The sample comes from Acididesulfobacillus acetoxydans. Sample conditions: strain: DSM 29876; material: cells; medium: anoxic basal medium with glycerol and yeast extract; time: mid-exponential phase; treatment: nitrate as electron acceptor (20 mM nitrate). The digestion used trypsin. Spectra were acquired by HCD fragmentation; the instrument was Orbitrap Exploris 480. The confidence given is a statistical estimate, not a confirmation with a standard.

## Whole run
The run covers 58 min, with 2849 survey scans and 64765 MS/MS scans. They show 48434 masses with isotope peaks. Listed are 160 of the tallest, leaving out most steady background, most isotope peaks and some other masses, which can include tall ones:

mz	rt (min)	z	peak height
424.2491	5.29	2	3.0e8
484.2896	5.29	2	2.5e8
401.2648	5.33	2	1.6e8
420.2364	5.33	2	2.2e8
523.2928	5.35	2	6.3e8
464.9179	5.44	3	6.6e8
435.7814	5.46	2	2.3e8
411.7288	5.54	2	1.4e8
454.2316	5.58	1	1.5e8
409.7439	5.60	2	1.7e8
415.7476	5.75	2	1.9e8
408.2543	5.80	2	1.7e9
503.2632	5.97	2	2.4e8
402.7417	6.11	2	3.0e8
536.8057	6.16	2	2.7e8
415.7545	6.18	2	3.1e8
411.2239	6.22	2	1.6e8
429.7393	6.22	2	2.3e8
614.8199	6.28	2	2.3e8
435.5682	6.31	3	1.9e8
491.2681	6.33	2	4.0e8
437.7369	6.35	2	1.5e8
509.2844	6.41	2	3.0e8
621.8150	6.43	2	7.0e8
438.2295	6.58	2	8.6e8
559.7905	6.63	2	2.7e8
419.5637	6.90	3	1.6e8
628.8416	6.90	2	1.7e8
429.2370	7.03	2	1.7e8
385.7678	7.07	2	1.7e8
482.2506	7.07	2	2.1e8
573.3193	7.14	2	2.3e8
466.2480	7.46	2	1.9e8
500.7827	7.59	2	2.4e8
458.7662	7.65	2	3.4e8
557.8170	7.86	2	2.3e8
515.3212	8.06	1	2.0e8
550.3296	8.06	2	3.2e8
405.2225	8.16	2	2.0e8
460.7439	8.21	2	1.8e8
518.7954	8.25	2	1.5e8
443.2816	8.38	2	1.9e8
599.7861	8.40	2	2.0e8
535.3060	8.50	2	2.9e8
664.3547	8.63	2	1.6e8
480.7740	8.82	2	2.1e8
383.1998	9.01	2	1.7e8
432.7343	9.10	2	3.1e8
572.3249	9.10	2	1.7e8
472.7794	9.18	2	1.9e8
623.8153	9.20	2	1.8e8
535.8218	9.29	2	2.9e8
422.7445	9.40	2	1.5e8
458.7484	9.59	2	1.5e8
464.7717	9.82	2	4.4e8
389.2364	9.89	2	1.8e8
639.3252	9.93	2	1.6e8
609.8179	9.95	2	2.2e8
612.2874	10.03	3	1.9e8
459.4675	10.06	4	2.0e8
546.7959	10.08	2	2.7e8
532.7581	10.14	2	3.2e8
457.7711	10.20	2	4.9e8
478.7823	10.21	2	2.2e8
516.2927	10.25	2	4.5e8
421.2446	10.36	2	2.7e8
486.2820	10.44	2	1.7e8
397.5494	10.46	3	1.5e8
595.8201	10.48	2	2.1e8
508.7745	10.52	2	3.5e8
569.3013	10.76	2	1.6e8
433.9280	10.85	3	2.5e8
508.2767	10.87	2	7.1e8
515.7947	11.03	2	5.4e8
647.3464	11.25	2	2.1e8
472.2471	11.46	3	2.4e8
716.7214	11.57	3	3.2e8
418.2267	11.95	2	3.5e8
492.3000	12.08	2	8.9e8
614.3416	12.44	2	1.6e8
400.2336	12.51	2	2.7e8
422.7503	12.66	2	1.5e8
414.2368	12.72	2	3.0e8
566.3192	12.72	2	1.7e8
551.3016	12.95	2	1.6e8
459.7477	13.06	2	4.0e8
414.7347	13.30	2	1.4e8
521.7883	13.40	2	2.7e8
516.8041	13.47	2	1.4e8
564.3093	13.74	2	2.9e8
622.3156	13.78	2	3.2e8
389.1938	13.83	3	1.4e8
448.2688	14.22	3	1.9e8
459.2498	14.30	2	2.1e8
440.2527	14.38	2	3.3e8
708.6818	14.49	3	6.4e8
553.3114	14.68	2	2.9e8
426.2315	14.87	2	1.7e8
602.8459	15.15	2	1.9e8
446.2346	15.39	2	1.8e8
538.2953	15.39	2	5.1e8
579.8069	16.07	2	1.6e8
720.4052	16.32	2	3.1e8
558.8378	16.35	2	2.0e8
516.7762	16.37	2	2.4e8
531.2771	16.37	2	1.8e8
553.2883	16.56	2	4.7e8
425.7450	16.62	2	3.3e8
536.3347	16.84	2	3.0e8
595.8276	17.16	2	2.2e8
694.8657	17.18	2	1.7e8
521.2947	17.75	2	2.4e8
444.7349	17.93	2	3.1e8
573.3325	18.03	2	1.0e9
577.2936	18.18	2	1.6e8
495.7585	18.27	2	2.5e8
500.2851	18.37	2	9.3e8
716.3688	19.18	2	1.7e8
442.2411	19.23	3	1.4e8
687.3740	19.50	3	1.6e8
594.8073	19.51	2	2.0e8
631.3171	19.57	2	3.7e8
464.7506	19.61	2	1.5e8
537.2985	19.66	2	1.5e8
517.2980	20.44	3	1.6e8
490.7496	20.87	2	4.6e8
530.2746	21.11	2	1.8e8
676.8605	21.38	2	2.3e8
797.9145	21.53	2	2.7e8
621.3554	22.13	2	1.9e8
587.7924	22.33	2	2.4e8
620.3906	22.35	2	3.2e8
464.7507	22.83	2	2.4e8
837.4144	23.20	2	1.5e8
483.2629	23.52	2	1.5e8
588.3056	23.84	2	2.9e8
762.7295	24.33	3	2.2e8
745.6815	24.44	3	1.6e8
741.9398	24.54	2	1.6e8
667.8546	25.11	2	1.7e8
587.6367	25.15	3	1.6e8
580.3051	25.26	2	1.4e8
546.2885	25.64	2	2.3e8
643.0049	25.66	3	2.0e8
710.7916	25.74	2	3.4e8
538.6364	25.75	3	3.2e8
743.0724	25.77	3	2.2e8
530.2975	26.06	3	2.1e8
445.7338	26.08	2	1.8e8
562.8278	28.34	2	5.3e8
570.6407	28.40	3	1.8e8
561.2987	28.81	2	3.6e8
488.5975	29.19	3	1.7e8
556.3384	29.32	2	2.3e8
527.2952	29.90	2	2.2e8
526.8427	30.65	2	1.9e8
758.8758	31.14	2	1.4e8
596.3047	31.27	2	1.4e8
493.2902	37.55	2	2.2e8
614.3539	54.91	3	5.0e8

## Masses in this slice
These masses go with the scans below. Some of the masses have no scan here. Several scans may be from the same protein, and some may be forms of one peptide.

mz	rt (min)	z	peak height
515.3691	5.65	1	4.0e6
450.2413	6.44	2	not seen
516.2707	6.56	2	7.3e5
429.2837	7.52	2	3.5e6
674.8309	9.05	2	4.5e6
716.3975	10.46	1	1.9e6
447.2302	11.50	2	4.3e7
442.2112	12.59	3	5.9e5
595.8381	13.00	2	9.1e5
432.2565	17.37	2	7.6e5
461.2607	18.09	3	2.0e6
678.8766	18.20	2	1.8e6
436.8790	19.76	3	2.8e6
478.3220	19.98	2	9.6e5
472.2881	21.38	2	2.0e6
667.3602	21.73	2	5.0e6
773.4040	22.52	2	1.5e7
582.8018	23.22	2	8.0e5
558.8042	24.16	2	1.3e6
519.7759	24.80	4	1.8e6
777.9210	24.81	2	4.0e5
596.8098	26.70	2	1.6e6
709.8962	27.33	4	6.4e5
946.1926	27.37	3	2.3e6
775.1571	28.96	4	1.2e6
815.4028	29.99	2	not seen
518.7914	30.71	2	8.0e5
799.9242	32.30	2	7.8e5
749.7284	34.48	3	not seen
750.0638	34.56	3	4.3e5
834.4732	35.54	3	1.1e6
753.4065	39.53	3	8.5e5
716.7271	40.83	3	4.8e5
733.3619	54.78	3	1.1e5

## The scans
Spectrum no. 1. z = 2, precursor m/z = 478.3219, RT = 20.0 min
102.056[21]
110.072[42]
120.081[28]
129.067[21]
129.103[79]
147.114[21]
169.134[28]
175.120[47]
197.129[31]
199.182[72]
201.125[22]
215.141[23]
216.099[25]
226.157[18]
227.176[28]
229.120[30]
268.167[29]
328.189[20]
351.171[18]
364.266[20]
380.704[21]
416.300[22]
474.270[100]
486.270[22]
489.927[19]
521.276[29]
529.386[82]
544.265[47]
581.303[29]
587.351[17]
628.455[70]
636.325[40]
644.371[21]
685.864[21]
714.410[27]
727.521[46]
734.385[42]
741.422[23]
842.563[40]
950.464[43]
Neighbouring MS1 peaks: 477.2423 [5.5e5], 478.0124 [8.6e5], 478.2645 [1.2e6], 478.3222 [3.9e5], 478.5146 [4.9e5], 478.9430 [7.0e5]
Assignments: 175.120 (y1 +R); 416.300 (y3 +LK); 529.386 (y4 +L); 628.455 (y5 +V); 727.521 (y6 +V); 364.266 (y6^2); 229.120 (b2 +LD); 328.189 (b3 +V); 201.125 (a2)
Top candidate: LDVVLLKR
Est. probability: 99%
From: Precorrin-6A reductase (DEACI_1646, A0A8S0VWL2)

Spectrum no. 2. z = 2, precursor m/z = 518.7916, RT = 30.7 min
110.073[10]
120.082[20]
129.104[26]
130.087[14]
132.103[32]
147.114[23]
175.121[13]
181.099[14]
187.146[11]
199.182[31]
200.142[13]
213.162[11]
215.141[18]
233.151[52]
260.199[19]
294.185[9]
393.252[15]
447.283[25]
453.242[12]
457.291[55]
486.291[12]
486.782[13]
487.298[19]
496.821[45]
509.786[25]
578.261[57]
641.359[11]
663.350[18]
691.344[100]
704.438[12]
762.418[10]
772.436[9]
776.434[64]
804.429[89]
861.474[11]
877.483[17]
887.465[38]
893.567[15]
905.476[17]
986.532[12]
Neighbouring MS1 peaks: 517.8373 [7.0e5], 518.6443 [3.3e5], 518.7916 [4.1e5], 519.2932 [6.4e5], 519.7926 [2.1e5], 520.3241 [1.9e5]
Assignments: 132.103 (y1 +I); 233.151 (y2 +T); 578.261 (b4); 691.344 (b5 +L); 804.429 (b6 +L); 905.476 (b7 +T); 453.242 (b7^2); 215.141 (y2-H2O); 887.465 (b7-H2O); 663.350 (a5); 776.434 (a6); 877.483 (a7); 509.786 (p-H2O^2)
Top candidate: REYELLTI
Est. probability: 98%
From: Ferredoxin (DEACI_1613, A0A8S0X4P3)

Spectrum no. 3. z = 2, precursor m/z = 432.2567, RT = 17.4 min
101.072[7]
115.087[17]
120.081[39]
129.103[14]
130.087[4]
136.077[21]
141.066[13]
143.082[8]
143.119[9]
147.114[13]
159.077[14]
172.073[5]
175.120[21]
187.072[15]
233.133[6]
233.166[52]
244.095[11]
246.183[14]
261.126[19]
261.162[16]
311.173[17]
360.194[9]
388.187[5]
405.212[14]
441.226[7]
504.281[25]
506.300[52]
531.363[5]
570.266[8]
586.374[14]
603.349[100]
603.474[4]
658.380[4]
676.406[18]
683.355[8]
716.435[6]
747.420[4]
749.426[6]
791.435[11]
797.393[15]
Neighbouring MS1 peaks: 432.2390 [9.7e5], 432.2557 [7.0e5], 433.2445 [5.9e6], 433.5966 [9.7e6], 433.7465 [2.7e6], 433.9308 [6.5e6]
Assignments: 175.120 (y1 +R); 405.212 (y3 +TE); 504.281 (y4 +V); 603.349 (y5 +V); 716.435 (y6 +I); 261.162 (b2 +FI); 388.187 (y3-NH3); 233.166 (a2); 120.081 (imm F)
Top candidate: FIVVTER
Est. probability: 90%
From: Nitroreductase family (DEACI_2086, A0A8S0W828)
Probable co-eluting peptide: ADGIPYVK/2 at m/z 431.74, with 147.114 (y1); 187.072 (b2); 244.095 (b3); 246.183 (y2); 506.300 (y4); 676.406 (y6); 791.435 (y7)

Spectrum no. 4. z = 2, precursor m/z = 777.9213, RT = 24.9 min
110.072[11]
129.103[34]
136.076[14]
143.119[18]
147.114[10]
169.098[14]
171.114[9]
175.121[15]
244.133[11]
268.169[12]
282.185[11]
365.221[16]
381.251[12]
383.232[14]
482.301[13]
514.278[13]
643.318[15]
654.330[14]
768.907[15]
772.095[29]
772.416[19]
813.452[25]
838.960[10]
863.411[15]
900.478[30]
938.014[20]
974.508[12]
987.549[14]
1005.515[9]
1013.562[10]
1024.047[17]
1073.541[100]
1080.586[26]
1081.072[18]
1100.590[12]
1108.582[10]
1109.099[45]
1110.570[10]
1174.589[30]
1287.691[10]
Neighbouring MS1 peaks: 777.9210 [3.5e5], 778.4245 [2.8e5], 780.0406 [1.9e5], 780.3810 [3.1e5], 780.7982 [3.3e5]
Assignments: 175.121 (y1 +R); 643.318 (y5); 863.411 (y7 +GY); 1073.541 (y9 +PL); 1174.589 (y10 +T); 1287.691 (y11 +L); 268.169 (b3 +VPA); 381.251 (b4 +L); 482.301 (b5 +T); 768.907 (p-H2O^2); 282.185 (int. PAL); 383.232 (int. PALT); 136.076 (imm Y)
Top candidate: VPALTPLGYPNQER
Est. probability: 90%
From: Nitroreductase family (DEACI_2086, A0A8S0W828)

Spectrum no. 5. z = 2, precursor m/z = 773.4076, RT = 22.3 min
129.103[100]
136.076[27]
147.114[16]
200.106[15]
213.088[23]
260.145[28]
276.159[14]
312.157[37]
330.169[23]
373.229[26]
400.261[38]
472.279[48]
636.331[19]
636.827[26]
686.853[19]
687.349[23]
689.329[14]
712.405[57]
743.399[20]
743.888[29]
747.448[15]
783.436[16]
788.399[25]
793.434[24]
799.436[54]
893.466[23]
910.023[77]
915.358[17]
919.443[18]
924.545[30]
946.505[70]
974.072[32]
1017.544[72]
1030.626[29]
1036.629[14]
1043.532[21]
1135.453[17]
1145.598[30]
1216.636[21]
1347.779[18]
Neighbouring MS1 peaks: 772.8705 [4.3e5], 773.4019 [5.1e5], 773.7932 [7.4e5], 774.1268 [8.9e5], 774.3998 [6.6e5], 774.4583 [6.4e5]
Assignments: 147.114 (y1 +K); 400.261 (y4 +PGV); 712.405 (y7 +PTN); 799.436 (y8 +S); 946.505 (y9 +F); 1017.544 (y10 +A); 1145.598 (y11 +Q); 1216.636 (y12 +A); 330.169 (b3 +ETV); 129.103 (y1-H2O); 213.088 (b2-H2O); 312.157 (b3-H2O)
Top candidate: ETVAQAFSPTNPGVK
Est. probability: 99%
From: Nitroreductase family (DEACI_2086, A0A8S0W828)

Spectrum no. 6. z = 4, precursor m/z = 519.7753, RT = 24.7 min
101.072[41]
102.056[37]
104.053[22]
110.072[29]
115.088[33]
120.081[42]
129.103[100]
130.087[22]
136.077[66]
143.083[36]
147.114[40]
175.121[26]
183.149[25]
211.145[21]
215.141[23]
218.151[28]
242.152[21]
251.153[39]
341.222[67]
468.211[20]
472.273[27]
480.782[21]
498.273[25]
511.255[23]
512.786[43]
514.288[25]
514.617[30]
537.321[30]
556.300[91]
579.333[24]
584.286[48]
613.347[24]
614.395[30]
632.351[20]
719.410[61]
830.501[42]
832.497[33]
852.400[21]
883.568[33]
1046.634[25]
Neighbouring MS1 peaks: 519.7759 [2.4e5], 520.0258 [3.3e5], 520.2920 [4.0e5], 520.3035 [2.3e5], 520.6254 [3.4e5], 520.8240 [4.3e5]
Assignments: 147.114 (y1 +K); 218.151 (y2 +A); 512.786 (y8^2); 556.300 (y9^2 +S); 498.273 (y13^3); 251.153 (b2 +IH); 584.286 (b5 +FGE); 852.400 (b8 +PGN); 129.103 (y1-H2O); 130.087 (y1-NH3); 102.056 (imm E); 110.072 (imm H); 120.081 (imm F); 136.077 (imm Y)
Top candidate: IHFGEPGNLSYLRPNYAK
Est. probability: 90%
From: Ferredoxin (DEACI_1613, A0A8S0X4P3)

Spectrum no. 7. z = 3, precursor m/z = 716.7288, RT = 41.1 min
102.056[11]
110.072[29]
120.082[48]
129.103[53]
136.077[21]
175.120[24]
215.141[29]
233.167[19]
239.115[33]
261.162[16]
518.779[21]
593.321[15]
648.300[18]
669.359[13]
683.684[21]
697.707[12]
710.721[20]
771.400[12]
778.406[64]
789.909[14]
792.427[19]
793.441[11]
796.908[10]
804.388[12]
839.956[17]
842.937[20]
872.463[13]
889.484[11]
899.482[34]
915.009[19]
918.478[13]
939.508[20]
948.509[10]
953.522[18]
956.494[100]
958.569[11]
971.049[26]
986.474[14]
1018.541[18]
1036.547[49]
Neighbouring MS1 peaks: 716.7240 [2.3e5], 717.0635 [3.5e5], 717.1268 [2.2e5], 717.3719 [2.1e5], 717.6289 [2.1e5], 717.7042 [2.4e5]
Assignments: 175.120 (y1 +R); 792.427 (y6); 939.508 (y7 +F); 1036.547 (y8 +P); 518.779 (y8^2); 839.956 (y13^2); 889.484 (y14^2 +V); 953.522 (y16^2 +GA); 1018.541 (y8-H2O); 102.056 (a1); 215.141 (a2); 710.721 (p-H2O^3); 110.072 (imm H); 120.082 (imm F); 136.077 (imm Y)
Top candidate: ELGAVHYLTKPFDLFELR
Est. probability: 90%
From: Stage 0 sporulation protein A homolog (DEACI_0380, A0A8S0VVL3)

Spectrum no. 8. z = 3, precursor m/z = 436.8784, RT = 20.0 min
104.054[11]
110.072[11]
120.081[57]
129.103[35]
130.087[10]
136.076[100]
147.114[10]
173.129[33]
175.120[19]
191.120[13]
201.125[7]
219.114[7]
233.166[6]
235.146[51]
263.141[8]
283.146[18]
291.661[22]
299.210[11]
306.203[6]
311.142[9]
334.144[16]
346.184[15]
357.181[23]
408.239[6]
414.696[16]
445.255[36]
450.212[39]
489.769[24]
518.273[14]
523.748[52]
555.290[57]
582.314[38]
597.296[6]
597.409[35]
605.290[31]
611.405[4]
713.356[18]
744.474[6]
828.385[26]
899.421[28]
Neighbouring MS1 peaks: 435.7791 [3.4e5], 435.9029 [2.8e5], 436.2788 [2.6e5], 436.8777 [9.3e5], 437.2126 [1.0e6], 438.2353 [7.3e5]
Assignments: 175.120 (y1 +R); 346.184 (y3 +NG); 445.255 (y4 +V); 582.314 (y5 +H); 291.661 (y5^2); 713.356 (y6 +M); 357.181 (y6^2); 828.385 (y7 +D); 414.696 (y7^2); 899.421 (y8 +A); 450.212 (y8^2); 523.748 (y9^2 +F); 263.141 (b2 +VY); 283.146 (y5-NH3^2); 235.146 (a2); 191.120 (int. FA-CO); 219.114 (int. FA); 311.142 (int. YF); 334.144 (int. FAD); 104.054 (imm M); 110.072 (imm H); 120.081 (imm F); 136.076 (imm Y)
Top candidate: VYFADMHVNGR
Est. probability: 99%
From: Ferredoxin (DEACI_1613, A0A8S0X4P3)

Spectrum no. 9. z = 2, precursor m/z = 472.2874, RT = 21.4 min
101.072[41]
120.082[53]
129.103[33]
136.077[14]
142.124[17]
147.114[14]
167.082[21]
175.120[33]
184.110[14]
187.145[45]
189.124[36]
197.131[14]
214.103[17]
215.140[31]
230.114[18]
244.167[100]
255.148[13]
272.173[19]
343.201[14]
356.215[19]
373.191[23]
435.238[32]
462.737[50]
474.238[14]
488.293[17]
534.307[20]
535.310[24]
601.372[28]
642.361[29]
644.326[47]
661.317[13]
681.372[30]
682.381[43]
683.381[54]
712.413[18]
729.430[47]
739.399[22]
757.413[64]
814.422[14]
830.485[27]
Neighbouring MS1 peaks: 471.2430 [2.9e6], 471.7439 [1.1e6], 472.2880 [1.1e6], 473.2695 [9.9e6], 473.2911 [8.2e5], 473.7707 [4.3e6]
Assignments: 147.114 (y1 +K); 244.167 (y2 +P); 488.293 (y4 +MI); 601.372 (y5 +I); 729.430 (y6 +Q); 830.485 (y7 +T); 215.140 (b2 +LT); 343.201 (b3 +Q); 129.103 (y1-H2O); 712.413 (y6-NH3); 197.131 (b2-H2O); 683.381 (b6-NH3); 187.145 (a2); 373.191 (int. QIM); 474.238 (int. TQIM); 101.072 (imm Q)
Top candidate: LTQIMIPK
Est. probability: 99%
From: Uncharacterized protein (DEACI_2103, A0A8S0Y4M9)

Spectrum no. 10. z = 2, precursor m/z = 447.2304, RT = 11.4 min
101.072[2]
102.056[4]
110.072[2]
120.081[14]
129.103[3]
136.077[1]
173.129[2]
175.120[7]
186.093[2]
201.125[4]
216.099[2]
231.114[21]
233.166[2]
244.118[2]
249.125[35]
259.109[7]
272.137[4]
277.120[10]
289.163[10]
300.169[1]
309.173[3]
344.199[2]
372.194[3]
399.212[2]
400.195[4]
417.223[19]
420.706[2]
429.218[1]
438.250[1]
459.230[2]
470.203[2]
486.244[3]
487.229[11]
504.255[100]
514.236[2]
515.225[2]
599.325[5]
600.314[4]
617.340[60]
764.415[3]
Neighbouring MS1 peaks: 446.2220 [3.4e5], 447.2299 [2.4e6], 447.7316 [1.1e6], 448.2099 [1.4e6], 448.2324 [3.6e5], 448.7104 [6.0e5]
Assignments: 617.340 (y6); 309.173 (y6^2); 277.120 (b2 +FE); 504.255 (b4 +AR); 129.103 (y1-H2O); 372.194 (y4-H2O); 599.325 (y6-H2O); 600.314 (y6-NH3); 300.169 (y6-H2O^2); 259.109 (b2-H2O); 486.244 (b4-H2O); 487.229 (b4-NH3); 244.118 (b4-NH3^2); 249.125 (a2); 272.137 (int. RD); 400.195 (int. RDAG); 102.056 (imm E); 120.081 (imm F)
Top candidate: FEARDAGK
Est. probability: 30%
From: Drug resistance transporter EmrB/QacA subfamily (DEACI_1249, A0A8S0XAZ9), if the peptide is right

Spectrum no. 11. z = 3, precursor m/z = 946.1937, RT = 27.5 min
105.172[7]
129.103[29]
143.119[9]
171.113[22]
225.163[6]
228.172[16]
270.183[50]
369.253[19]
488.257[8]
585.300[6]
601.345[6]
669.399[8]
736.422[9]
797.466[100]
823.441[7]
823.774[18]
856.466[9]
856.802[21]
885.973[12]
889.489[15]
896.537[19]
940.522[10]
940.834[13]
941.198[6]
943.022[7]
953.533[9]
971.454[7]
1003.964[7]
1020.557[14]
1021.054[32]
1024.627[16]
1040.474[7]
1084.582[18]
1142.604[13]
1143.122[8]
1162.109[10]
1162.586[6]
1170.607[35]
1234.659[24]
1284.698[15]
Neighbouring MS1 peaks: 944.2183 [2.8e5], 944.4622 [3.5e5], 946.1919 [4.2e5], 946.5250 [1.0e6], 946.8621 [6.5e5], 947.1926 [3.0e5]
Assignments: 488.257 (y5); 601.345 (y6 +I); 896.537 (y9 +VPV); 1024.627 (y10 +K); 885.973 (y17^2); 1084.582 (y22^2); 1170.607 (y24^2 +GD); 1234.659 (y25^2 +K); 856.466 (y26^3 +V); 889.489 (y27^3 +V); 171.113 (b2 +AV); 270.183 (b3 +V); 369.253 (b4 +V); 669.399 (b7 +KGD); 797.466 (b9 +GA); 953.533 (b11 +GV); 1020.557 (b21^2); 1162.109 (y24-NH3^2); 143.119 (a2); 940.522 (p-NH3^3); 228.172 (int. VK); 856.802 (y26^3+i); 1021.054 (b21^2+i)
Top candidate: AVVVKGDGAGVLGQDANNFKVPVINAAGR
Est. probability: 90%
From: YkuS family protein (DEACI_1930, A0A8S0XBI4)

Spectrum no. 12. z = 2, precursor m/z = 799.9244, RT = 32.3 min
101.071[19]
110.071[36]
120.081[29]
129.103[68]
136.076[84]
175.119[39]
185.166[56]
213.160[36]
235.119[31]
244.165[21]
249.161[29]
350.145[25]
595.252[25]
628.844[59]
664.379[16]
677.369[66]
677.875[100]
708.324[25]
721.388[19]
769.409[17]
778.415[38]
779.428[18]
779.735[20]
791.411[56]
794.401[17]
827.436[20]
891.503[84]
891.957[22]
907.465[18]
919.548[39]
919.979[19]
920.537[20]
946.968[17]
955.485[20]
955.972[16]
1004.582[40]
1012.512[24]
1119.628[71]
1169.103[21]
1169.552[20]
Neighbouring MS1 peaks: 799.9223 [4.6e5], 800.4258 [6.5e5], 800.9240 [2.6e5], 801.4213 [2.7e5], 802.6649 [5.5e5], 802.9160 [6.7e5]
Assignments: 175.119 (y1 +R); 664.379 (y5); 778.415 (y6 +N); 891.503 (y7 +I); 1004.582 (y8 +I); 1119.628 (y9 +D); 628.844 (y10^2 +H); 677.369 (y11^2 +P); 595.252 (b6); 708.324 (b7 +I); 791.411 (p-NH3^2); 235.119 (int. PH); 350.145 (int. PHD); 101.071 (imm Q); 110.071 (imm H); 120.081 (imm F); 677.875 (y11^2+i)
Top candidate: GTSPHDIINTFLQR
Est. probability: 99%
From: Endolytic murein transglycosylase (mltG, A0A8S0W3D7)

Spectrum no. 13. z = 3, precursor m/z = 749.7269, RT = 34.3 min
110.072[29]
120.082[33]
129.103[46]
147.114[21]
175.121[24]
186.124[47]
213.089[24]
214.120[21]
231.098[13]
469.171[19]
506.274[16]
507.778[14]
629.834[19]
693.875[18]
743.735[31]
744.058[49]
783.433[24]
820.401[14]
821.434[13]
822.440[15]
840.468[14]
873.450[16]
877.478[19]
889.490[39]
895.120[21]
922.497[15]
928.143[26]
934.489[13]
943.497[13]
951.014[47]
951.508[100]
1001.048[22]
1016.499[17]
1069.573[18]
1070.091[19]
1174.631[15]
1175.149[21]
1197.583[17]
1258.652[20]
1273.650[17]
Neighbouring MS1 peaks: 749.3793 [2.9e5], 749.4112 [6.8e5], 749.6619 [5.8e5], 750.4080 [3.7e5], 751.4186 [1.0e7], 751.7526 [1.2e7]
Assignments: 175.121 (y1 +R); 877.478 (y7); 507.778 (y8^2 +H); 1258.652 (y10 +PF); 629.834 (y10^2); 693.875 (y11^2 +K); 469.171 (b5-NH3); 744.058 (p-NH3^3); 110.072 (imm H); 120.082 (imm F)
Top candidate: QGANDYLVKPFHFEELLAR
Est. probability: 80%
From: Stage 0 sporulation protein A homolog (DEACI_1649, A0A8S0XBA9), if the peptide is right

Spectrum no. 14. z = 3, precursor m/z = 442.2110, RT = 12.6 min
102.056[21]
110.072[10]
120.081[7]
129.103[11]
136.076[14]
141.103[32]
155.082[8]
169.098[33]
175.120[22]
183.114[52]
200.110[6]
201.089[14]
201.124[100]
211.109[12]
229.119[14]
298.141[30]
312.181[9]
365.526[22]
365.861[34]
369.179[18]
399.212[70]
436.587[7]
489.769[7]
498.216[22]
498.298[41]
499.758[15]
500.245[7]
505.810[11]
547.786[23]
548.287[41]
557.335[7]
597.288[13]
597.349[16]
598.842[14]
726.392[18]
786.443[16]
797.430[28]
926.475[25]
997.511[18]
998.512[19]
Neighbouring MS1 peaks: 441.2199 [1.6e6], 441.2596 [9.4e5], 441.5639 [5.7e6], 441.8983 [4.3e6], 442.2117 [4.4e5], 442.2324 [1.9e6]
Assignments: 175.120 (y1 +R); 110.072 (imm H); 120.081 (imm F); 136.076 (imm Y)
Top candidate: VYFADM[+15.9949]HVNGR
Est. probability: 60%
From: Ferredoxin (DEACI_1613, A0A8S0X4P3), if the peptide is right
Probable co-eluting peptide: EVPAEAEVVSHR/3 at m/z 441.56, with 229.119 (b2); 312.181 (y2); 399.212 (y3); 597.288 (b6); 597.349 (y5); 726.392 (y6); 797.430 (y7); 926.475 (y8); 997.511 (y9)

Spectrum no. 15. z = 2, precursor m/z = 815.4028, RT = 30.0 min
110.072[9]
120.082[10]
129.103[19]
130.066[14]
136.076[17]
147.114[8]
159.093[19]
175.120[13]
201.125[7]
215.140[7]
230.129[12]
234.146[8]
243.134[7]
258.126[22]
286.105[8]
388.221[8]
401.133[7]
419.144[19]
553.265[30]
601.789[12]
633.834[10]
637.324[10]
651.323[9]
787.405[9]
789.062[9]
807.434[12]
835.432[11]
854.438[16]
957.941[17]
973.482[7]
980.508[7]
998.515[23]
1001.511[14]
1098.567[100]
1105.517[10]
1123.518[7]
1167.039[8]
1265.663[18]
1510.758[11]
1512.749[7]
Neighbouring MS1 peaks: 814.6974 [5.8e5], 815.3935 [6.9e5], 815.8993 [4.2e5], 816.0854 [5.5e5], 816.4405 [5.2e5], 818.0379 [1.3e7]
Assignments: 175.120 (y1 +R); 854.438 (y7); 1001.511 (y8 +F); 1098.567 (y9 +P); 419.144 (b4); 286.105 (b3-H2O); 401.133 (b4-H2O); 215.140 (int. TI); 120.082 (imm F); 136.076 (imm Y)
Top candidate: SSEDLPFSTIYSQR
Est. probability: 90%
From: GAF domain protein (DEACI_0737, A0A8S0XV84)

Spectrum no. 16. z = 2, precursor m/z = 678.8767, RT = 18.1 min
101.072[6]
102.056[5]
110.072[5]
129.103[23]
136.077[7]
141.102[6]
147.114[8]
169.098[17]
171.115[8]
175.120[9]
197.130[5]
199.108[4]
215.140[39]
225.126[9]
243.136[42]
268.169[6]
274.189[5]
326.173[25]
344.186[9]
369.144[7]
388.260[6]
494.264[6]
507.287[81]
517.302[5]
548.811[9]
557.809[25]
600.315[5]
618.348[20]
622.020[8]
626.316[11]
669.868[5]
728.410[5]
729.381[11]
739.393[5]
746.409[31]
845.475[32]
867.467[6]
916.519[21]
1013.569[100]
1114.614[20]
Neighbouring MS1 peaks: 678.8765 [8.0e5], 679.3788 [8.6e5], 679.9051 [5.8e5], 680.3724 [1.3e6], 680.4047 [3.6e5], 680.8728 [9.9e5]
Assignments: 147.114 (y1 +K); 388.260 (y3 +LQ); 517.302 (y4 +E); 618.348 (y5 +T); 746.409 (y6 +Q); 845.475 (y7 +V); 916.519 (y8 +A); 1013.569 (y9 +P); 507.287 (y9^2); 1114.614 (y10 +T); 557.809 (y10^2); 243.136 (b2 +EL); 344.186 (b3 +T); 739.393 (b7); 129.103 (y1-H2O); 728.410 (y6-H2O); 729.381 (y6-NH3); 548.811 (y10-H2O^2); 225.126 (b2-H2O); 326.173 (b3-H2O); 494.264 (b5-H2O); 102.056 (a1); 215.140 (a2); 669.868 (p-H2O^2); 141.102 (int. PA-CO); 169.098 (int. PA); 171.115 (int. AV); 199.108 (int. TP); 268.169 (int. PAV); 626.316 (int. PAVQTE); 101.072 (imm Q)
Top candidate: ELTPAVQTELQK
Est. probability: 99%
From: Endolytic murein transglycosylase (mltG, A0A8S0W3D7)

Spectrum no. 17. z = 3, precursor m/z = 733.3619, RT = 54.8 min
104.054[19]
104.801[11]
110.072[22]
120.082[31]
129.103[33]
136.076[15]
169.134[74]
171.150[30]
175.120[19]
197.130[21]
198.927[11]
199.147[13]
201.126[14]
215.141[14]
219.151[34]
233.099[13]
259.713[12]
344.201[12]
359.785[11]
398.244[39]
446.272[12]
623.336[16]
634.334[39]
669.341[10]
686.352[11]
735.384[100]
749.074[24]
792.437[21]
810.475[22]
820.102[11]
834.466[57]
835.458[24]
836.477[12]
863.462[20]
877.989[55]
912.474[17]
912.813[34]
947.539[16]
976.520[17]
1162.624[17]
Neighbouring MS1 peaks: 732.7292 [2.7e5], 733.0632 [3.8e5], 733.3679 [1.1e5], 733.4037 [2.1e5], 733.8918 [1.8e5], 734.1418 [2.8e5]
Assignments: 175.120 (y1 +R); 446.272 (y4 +GIT); 634.334 (y6 +GM); 735.384 (y7 +T); 834.466 (y8 +V); 947.539 (y9 +L); 1162.624 (y11 +NT); 199.147 (b2 +VV); 171.150 (a2); 104.054 (imm M)
Top candidate: VVTMMDDMLNTLVTGMGITR
Est. probability: 90%
From: Flagellar hook-associated protein 1 (DEACI_2060, A0A8S0W5I5)

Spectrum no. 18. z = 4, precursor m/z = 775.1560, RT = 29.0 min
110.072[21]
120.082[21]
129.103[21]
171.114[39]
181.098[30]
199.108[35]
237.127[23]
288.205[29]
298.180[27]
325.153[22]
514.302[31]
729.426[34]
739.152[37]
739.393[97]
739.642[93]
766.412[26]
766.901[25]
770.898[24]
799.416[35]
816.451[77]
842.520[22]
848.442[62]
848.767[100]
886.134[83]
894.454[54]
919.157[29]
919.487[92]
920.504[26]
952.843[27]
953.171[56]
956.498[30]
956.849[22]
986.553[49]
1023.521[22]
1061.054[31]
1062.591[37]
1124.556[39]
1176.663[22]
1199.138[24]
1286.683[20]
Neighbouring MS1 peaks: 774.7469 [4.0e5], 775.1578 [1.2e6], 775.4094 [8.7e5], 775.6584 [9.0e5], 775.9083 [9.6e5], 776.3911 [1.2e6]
Assignments: 288.205 (y2 +IR); 514.302 (y4 +PE); 729.426 (y6 +SK); 842.520 (y7 +I); 1062.591 (y9 +GY); 1176.663 (y10 +N); 920.504 (y16^2); 1061.054 (y19^2 +SGH); 799.416 (y21^3 +FQ); 848.442 (y22^3 +F); 886.134 (y23^3 +L); 919.157 (y24^3 +V); 952.843 (y25^3 +T); 894.454 (b25^3); 325.153 (b4-H2O); 770.898 (p-NH3^4); 298.180 (int. PTV); 110.072 (imm H); 120.082 (imm F); 919.487 (y24^3+i); 953.171 (y25^3+i)
Top candidate: GSPTVLFFQSGHEVGQHLNGYISKPEIR
Est. probability: 90%
From: Thioredoxin reductase (DEACI_2033, A0A8S0Y3M4)

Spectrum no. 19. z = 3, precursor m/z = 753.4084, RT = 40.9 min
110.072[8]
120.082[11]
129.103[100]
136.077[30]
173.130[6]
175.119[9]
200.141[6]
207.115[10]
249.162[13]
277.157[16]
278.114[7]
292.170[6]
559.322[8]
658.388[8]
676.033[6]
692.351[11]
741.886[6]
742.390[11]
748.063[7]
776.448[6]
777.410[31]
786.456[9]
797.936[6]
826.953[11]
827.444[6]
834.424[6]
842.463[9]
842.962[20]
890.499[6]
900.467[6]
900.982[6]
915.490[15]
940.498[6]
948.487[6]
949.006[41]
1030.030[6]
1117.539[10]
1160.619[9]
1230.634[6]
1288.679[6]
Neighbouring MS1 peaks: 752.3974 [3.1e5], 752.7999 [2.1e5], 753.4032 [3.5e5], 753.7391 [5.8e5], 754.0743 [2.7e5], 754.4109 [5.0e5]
Assignments: 175.119 (y1 +R); 559.322 (y5); 658.388 (y6 +V); 786.456 (y7 +Q); 915.490 (y8 +E); 1288.679 (y11 +EMI); 842.463 (y15^2); 948.487 (y17^2 +PD); 1230.634 (b11); 207.115 (a2); 136.077 (imm Y)
Top candidate: AYKPDPVAKEMIEQVLEAAR
Est. probability: 90%
From: Nitroreductase family (DEACI_2086, A0A8S0W828)

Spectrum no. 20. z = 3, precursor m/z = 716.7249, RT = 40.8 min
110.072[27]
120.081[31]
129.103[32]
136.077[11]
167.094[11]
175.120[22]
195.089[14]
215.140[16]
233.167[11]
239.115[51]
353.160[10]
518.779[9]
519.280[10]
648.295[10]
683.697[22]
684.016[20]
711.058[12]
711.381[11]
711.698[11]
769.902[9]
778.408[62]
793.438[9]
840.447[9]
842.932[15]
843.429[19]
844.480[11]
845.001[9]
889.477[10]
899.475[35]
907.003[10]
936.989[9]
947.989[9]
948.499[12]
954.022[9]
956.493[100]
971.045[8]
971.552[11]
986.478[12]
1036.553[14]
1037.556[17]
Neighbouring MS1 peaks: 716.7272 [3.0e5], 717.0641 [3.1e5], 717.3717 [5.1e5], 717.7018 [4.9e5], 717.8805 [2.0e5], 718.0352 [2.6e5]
The same precursor as scan 7 and at about the same time. The peaks in common include scan 7's y1, y8, y8^2 and y14^2.
Assignments: 175.120 (y1 +R); 1036.553 (y8); 518.779 (y8^2); 889.477 (y14^2); 215.140 (a2); 711.058 (p-NH3^3); 110.072 (imm H); 120.081 (imm F); 136.077 (imm Y); 519.280 (y8^2+i); 1037.556 (y8+i)
Top candidate: ELGAVHYLTKPFDLFELR
Est. probability: 60%
From: Stage 0 sporulation protein A homolog (DEACI_0380, A0A8S0VVL3), if the peptide is right

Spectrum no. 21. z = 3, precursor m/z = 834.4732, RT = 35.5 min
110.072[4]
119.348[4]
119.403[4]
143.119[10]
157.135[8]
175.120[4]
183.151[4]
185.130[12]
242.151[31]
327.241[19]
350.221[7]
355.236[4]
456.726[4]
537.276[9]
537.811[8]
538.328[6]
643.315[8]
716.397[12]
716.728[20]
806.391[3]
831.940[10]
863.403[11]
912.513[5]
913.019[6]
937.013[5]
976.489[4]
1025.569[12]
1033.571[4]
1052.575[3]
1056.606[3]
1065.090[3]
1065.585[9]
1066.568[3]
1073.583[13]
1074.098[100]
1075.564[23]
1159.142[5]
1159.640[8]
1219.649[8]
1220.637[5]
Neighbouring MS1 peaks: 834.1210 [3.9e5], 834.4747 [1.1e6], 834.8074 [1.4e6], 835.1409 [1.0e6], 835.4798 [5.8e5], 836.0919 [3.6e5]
Relative to scan 4, the neutral mass is about 946.57 Da heavier. Recurring here: that scan's y1, y5 and y7.
Assignments: 175.120 (y1 +R); 643.315 (y5); 806.391 (y6 +Y); 863.403 (y7 +G); 976.489 (y8 +L); 537.276 (y9^2 +P); 912.513 (y16^2); 1025.569 (y18^2 +PE); 1074.098 (y19^2 +P); 1159.142 (y21^2 +GI); 185.130 (b2 +AL); 242.151 (b3 +G); 355.236 (b4 +I); 1065.090 (y19-H2O^2); 1065.585 (y19-NH3^2); 157.135 (a2); 327.241 (a4); 913.019 (y16^2+i); 1159.640 (y21^2+i)
Top candidate: ALGIPPEIRVPALTPLGYPNQER
Est. probability: 99%
From: Nitroreductase family (DEACI_2086, A0A8S0W828)

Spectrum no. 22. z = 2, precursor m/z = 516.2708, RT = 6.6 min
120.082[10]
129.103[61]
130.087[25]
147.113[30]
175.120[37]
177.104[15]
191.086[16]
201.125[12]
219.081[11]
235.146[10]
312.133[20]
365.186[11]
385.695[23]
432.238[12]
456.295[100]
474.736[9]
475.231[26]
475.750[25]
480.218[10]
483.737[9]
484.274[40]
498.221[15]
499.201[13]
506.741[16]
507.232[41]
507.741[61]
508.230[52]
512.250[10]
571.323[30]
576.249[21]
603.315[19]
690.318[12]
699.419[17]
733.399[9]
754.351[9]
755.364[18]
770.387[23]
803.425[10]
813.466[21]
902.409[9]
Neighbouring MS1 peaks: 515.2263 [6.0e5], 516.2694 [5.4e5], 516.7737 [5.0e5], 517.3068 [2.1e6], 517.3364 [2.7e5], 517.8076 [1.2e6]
Assignments: 175.120 (y1 +R); 456.295 (y4 +PLA); 571.323 (y5 +D); 699.419 (y6 +K); 813.466 (y7 +N); 219.081 (b2 +M[+15.9949]A); 576.249 (b5 +NKD); 512.250 (b5-CH4SO); 191.086 (a2); 484.274 (p-CH4SO^2)
Top candidate: M[+15.9949]ANKDPLAR
Est. probability: 99%
From: Precorrin-6A reductase (DEACI_1646, A0A8S0VWL2)

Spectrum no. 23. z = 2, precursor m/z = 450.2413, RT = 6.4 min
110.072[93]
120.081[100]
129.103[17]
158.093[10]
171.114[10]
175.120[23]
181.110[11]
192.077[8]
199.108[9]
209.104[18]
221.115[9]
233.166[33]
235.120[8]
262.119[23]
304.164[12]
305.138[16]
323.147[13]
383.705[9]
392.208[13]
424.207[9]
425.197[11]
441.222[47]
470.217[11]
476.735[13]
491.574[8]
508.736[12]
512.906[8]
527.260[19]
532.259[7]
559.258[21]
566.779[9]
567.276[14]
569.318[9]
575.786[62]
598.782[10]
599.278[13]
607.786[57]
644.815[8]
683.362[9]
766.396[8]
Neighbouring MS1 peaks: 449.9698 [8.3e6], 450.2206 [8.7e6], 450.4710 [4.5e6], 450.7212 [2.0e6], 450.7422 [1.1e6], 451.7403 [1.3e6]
Assignments: no ion series assigned
Top candidate: no peptide assigned

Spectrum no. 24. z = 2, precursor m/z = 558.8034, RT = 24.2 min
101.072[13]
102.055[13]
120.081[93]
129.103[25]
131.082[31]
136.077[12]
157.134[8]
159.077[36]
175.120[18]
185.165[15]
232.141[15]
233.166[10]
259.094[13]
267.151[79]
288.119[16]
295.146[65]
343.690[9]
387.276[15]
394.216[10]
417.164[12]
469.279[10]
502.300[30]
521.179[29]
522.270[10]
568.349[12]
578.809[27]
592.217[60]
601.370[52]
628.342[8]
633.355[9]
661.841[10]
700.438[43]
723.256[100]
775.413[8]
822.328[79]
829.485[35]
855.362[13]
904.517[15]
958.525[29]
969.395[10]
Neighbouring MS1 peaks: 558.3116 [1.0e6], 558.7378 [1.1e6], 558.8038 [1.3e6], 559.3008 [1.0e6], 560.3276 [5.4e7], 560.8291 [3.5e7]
Assignments: 175.120 (y1 +R); 387.276 (y3 +VL); 502.300 (y4 +D); 601.370 (y5 +V); 700.438 (y6 +V); 829.485 (y7 +E); 958.525 (y8 +E); 159.077 (b2 +SA); 288.119 (b3 +E); 417.164 (b4 +E); 131.082 (a2); 102.055 (imm E)
Top candidate: SAEEVVDVLR
Est. probability: 99%
From: YkuS family protein (DEACI_1930, A0A8S0XBI4)

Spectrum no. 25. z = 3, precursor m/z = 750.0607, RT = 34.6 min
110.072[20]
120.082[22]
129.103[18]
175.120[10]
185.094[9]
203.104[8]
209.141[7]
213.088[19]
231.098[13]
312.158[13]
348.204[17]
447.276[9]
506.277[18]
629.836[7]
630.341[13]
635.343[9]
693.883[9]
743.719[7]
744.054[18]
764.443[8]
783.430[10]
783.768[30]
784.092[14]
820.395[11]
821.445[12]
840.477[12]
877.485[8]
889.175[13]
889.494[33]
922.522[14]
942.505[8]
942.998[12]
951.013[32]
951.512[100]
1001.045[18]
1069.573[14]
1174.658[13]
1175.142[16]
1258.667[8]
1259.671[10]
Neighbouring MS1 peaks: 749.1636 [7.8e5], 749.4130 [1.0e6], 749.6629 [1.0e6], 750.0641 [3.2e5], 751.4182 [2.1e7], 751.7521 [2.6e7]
Assignments: 175.120 (y1 +R); 877.485 (y7); 1258.667 (y10 +PFH); 629.836 (y10^2); 693.883 (y11^2 +K); 743.719 (p-H2O^3); 744.054 (p-NH3^3); 110.072 (imm H); 120.082 (imm F); 630.341 (y10^2+i); 1259.671 (y10+i)
Top candidate: QGANDYLVKPFHFEELLAR picked at isotope +1
Est. probability: 55%
From: Stage 0 sporulation protein A homolog (DEACI_1649, A0A8S0XBA9), if the peptide is right

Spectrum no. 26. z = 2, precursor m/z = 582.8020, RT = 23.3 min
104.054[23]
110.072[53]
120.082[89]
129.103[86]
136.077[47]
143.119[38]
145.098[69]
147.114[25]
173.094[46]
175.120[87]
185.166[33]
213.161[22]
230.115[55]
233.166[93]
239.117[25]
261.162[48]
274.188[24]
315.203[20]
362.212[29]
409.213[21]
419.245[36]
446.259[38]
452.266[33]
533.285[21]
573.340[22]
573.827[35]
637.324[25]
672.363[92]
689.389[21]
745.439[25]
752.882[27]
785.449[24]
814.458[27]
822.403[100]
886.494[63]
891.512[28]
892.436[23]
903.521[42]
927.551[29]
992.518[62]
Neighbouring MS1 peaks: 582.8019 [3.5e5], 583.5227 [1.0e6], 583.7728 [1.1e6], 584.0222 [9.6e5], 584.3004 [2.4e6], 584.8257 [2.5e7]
Assignments: 147.114 (y1 +K); 409.213 (y3 +FD); 637.324 (y5 +ID); 822.403 (y7 +GQ); 992.518 (y9 +GI); 173.094 (b2 +TA); 230.115 (b3 +G); 129.103 (y1-H2O); 145.098 (a2); 120.082 (imm F)
Top candidate: TAGIGQIDFDK
Est. probability: 99%
From: Ferredoxin (DEACI_1613, A0A8S0X4P3)
Probable co-eluting peptide: FLTIGGRPFR/2 at m/z 582.34, with 175.120 (y1); 261.162 (b2); 362.212 (b3); 419.245 (y3); 689.389 (y6); 745.439 (b7); 903.521 (y8)

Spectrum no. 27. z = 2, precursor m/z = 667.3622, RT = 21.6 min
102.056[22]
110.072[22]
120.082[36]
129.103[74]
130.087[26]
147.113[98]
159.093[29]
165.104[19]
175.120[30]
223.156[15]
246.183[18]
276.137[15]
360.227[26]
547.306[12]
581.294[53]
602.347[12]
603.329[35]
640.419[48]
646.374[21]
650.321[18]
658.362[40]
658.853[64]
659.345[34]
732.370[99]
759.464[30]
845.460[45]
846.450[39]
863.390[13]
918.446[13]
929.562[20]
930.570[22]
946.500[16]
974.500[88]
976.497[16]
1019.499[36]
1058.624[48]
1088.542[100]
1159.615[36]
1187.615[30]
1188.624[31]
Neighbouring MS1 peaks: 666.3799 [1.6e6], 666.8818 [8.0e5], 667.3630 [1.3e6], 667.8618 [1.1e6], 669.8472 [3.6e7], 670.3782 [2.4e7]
Assignments: 147.113 (y1 +K); 246.183 (y2 +V); 360.227 (y3 +N); 602.347 (y5 +IE); 603.329 (b5); 732.370 (b6 +E); 845.460 (b7 +I); 974.500 (b8 +E); 1088.542 (b9 +N); 1187.615 (b10 +V); 129.103 (y1-H2O); 130.087 (y1-NH3); 1159.615 (y10-H2O); 946.500 (a8); 658.362 (p-H2O^2); 658.853 (p-NH3^2); 102.056 (imm E); 120.082 (imm F); 1188.624 (b10+i)
Top candidate: RFEGLEIENVK
Est. probability: 99%
From: Thioredoxin reductase (DEACI_2033, A0A8S0Y3M4)

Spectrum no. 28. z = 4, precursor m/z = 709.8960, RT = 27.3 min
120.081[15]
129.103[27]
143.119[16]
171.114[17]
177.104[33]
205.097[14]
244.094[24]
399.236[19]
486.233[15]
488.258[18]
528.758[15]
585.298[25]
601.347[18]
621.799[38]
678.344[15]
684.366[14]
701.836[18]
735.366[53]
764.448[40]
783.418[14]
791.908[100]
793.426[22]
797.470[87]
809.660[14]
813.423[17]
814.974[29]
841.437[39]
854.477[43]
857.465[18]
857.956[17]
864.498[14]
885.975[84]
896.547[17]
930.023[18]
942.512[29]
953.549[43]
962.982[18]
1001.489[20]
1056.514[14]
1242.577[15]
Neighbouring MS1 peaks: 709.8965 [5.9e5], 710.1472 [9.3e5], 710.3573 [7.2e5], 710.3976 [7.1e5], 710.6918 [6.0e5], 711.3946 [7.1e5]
Same neutral mass as scan 11, in a different charge state and at about the same time. Shared peaks include that scan's b2, b11, y5, y6, y9 and y17^2.
Assignments: 488.258 (y5); 601.347 (y6 +I); 797.470 (y8 +PV); 896.547 (y9 +V); 793.426 (y15^2); 857.465 (y16^2 +Q); 885.975 (y17^2 +G); 942.512 (y18^2 +L); 171.114 (b2 +AV); 399.236 (b9^2); 854.477 (b10 +G); 953.549 (b11 +V); 143.119 (a2); 244.094 (int. QD); 120.081 (imm F)
Top candidate: AVVVKGDGAGVLGQDANNFKVPVINAAGR
Est. probability: 90%
From: YkuS family protein (DEACI_1930, A0A8S0XBI4)

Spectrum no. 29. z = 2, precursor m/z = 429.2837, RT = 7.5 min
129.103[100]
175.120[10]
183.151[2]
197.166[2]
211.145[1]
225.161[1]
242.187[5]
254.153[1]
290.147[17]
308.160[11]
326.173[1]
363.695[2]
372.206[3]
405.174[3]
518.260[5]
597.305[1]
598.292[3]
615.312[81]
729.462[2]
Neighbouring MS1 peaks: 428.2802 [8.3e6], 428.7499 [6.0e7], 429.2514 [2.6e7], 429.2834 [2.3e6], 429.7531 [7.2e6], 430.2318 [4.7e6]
Assignments: 175.120 (y1 +R); 729.462 (y6); 242.187 (b2 +KL); 225.161 (b2-NH3)
Top candidate: KLIQTVR
Est. probability: 90%
From: Stage 0 sporulation protein A homolog (DEACI_1649, A0A8S0XBA9)

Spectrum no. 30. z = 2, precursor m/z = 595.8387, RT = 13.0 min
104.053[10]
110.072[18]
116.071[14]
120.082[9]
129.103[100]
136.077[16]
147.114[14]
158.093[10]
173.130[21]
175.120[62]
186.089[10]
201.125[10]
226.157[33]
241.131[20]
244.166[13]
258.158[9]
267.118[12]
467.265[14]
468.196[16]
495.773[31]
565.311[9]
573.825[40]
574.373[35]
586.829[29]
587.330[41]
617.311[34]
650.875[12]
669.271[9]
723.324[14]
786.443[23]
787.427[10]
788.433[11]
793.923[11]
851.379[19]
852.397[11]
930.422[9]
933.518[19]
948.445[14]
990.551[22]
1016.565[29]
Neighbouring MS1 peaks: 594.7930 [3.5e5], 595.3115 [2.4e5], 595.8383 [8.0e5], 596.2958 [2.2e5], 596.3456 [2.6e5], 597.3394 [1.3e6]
Assignments: 175.120 (y1 +R); 574.373 (y5); 786.443 (y7 +PD); 933.518 (y8 +F); 467.265 (y8^2); 258.158 (b2 +TR); 617.311 (b5 +FPD); 1016.565 (b9); 158.093 (y1-NH3); 241.131 (b2-NH3); 586.829 (p-H2O^2); 587.330 (p-NH3^2); 120.082 (imm F)
Top candidate: TRFPDLTGKR
Est. probability: 90%
From: Stage 0 sporulation protein A homolog (DEACI_1649, A0A8S0XBA9)

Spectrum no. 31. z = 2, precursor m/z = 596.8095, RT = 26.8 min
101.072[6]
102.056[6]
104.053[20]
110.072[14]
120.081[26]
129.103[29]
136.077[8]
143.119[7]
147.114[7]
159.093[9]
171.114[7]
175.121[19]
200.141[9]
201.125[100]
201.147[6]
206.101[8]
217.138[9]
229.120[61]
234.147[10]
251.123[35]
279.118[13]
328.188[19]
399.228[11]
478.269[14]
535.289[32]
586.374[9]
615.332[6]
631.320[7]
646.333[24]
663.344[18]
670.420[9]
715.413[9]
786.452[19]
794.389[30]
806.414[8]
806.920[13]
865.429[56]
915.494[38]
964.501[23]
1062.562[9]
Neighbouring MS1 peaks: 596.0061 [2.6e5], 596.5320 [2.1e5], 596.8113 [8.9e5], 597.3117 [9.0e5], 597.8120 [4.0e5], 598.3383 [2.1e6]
Assignments: 147.114 (y1 +K); 234.147 (y2 +S); 478.269 (y4 +PF); 535.289 (y5 +G); 663.344 (y6 +Q); 794.389 (y7 +M); 865.429 (y8 +A); 964.501 (y9 +V); 229.120 (b2 +DI); 328.188 (b3 +V); 399.228 (b4 +A); 129.103 (y1-H2O); 646.333 (y6-NH3); 201.125 (a2); 143.119 (int. VA-CO); 171.114 (int. VA); 101.072 (imm Q); 104.053 (imm M); 120.081 (imm F)
Top candidate: DIVAMQGPFSK
Est. probability: 99%
From: Precorrin-6A reductase (DEACI_1646, A0A8S0VWL2)
Probable co-eluting peptide: MFEAEANLIR/2 at m/z 597.31, with 175.121 (y1); 279.118 (b2); 586.374 (y5); 715.413 (y6); 786.452 (y7); 915.494 (y8); 1062.562 (y9)

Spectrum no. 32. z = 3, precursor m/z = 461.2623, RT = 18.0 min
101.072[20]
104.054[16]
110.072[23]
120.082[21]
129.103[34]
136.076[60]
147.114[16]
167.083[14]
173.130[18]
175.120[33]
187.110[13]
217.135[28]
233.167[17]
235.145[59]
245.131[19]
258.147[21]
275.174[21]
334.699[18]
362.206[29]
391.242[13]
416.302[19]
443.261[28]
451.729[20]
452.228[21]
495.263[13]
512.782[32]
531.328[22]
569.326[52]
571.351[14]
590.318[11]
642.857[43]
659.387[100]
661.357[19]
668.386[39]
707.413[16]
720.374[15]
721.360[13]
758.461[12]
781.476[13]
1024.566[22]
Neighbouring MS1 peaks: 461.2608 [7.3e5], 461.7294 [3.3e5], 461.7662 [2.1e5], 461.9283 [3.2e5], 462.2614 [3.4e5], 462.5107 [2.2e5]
Assignments: 175.120 (y1 +R); 416.302 (y3 +KI); 531.328 (y4 +D); 668.386 (y5 +H); 334.699 (y5^2); 781.476 (y6 +I); 391.242 (y6^2); 1024.566 (y8 +NE); 512.782 (y8^2); 569.326 (y9^2 +I); 642.857 (y10^2 +F); 245.131 (b2 +PF); 217.135 (a2); 110.072 (imm H); 120.082 (imm F)
Top candidate: PFINEIHDKIR
Est. probability: 99%
From: Uncharacterized protein (DEACI_2103, A0A8S0Y4M9)

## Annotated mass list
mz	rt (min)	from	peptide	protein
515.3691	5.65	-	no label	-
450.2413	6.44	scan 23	no label	-
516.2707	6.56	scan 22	M[+15.9949]ANKDPLAR	Precorrin-6A reductase (A0A8S0VWL2)
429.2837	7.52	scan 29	KLIQTVR	Stage 0 sporulation protein A homolog (A0A8S0XBA9)
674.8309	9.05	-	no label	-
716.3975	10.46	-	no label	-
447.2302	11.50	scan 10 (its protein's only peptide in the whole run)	FEARDAGK (only a guess)	Drug resistance transporter EmrB/QacA subfamily (A0A8S0XAZ9), if the peptide is right (rests on one peptide)
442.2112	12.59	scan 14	VYFADM[+15.9949]HVNGR (uncertain)	Ferredoxin (A0A8S0X4P3), if the peptide is right
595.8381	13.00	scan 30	TRFPDLTGKR	Stage 0 sporulation protein A homolog (A0A8S0XBA9)
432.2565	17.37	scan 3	FIVVTER	Nitroreductase family (A0A8S0W828)
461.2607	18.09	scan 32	PFINEIHDKIR	Uncharacterized protein (A0A8S0Y4M9)
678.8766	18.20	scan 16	ELTPAVQTELQK	mltG
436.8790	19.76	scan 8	VYFADMHVNGR	Ferredoxin (A0A8S0X4P3)
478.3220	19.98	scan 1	LDVVLLKR	Precorrin-6A reductase (A0A8S0VWL2)
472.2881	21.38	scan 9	LTQIMIPK	Uncharacterized protein (A0A8S0Y4M9)
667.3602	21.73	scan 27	RFEGLEIENVK	Thioredoxin reductase (A0A8S0Y3M4)
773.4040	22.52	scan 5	ETVAQAFSPTNPGVK	Nitroreductase family (A0A8S0W828)
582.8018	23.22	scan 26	TAGIGQIDFDK	Ferredoxin (A0A8S0X4P3)
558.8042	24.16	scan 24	SAEEVVDVLR	YkuS family protein (A0A8S0XBI4)
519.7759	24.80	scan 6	IHFGEPGNLSYLRPNYAK	Ferredoxin (A0A8S0X4P3)
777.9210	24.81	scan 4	VPALTPLGYPNQER	Nitroreductase family (A0A8S0W828)
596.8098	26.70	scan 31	DIVAMQGPFSK	Precorrin-6A reductase (A0A8S0VWL2)
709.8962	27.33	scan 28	AVVVKGDGAGVLGQDANNFKVPVINAAGR	YkuS family protein (A0A8S0XBI4)
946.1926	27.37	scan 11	AVVVKGDGAGVLGQDANNFKVPVINAAGR	YkuS family protein (A0A8S0XBI4)
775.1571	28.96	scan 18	GSPTVLFFQSGHEVGQHLNGYISKPEIR	Thioredoxin reductase (A0A8S0Y3M4)
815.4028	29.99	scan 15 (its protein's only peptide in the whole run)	SSEDLPFSTIYSQR	GAF domain protein (A0A8S0XV84) (rests on one peptide)
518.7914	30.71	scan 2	REYELLTI	Ferredoxin (A0A8S0X4P3)
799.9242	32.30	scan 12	GTSPHDIINTFLQR	mltG
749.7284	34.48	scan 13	QGANDYLVKPFHFEELLAR (uncertain)	Stage 0 sporulation protein A homolog (A0A8S0XBA9), if the peptide is right
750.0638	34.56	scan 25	QGANDYLVKPFHFEELLAR picked at isotope +1 (uncertain)	Stage 0 sporulation protein A homolog (A0A8S0XBA9), if the peptide is right
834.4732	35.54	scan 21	ALGIPPEIRVPALTPLGYPNQER	Nitroreductase family (A0A8S0W828)
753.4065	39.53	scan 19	AYKPDPVAKEMIEQVLEAAR	Nitroreductase family (A0A8S0W828)
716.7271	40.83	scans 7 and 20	ELGAVHYLTKPFDLFELR	Stage 0 sporulation protein A homolog (A0A8S0VVL3)
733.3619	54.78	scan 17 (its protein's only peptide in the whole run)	VVTMMDDMLNTLVTGMGITR	Flagellar hook-associated protein 1 (A0A8S0W5I5) (rests on one peptide)

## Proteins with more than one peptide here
- Scans 1, 22 and 31: 3 peptides of Precorrin-6A reductase (DEACI_1646, A0A8S0VWL2). These scans cover residues 28-36, 180-190 and 228-235 of its 310 residues.
- Scans 2, 6, 8 and 26: 4 peptides of Ferredoxin (DEACI_1613, A0A8S0X4P3). These scans cover residues 6-16, 29-39, 46-63 and 361-368 of its 368 residues. Scan 14 may belong here too.
- Scans 3, 4, 5, 19 and 21: 5 peptides of Nitroreductase family (DEACI_2086, A0A8S0W828). These scans cover residues 15-34, 47-53, 57-71 and 134-156 of its 179 residues.
- Scans 9 and 32: 2 peptides of Uncharacterized protein (DEACI_2103, A0A8S0Y4M9). These scans cover residues 2-12 and 108-115 of its 221 residues.
- Scans 11, 24 and 28: 2 peptides of YkuS family protein (DEACI_1930, A0A8S0XBI4). These scans cover residues 38-76 of its 81 residues.
- Scans 12 and 16: 2 peptides of Endolytic murein transglycosylase (mltG, A0A8S0W3D7). These scans cover residues 182-195 and 199-210 of its 340 residues.
- Scans 18 and 27: 2 peptides of Thioredoxin reductase (DEACI_2033, A0A8S0Y3M4). These scans cover residues 72-99 and 328-338 of its 427 residues.
- Scans 29 and 30: 2 peptides of Stage 0 sporulation protein A homolog (DEACI_1649, A0A8S0XBA9). These scans cover residues 122-131 and 211-217 of its 226 residues. Scans 13 and 25 may belong here too.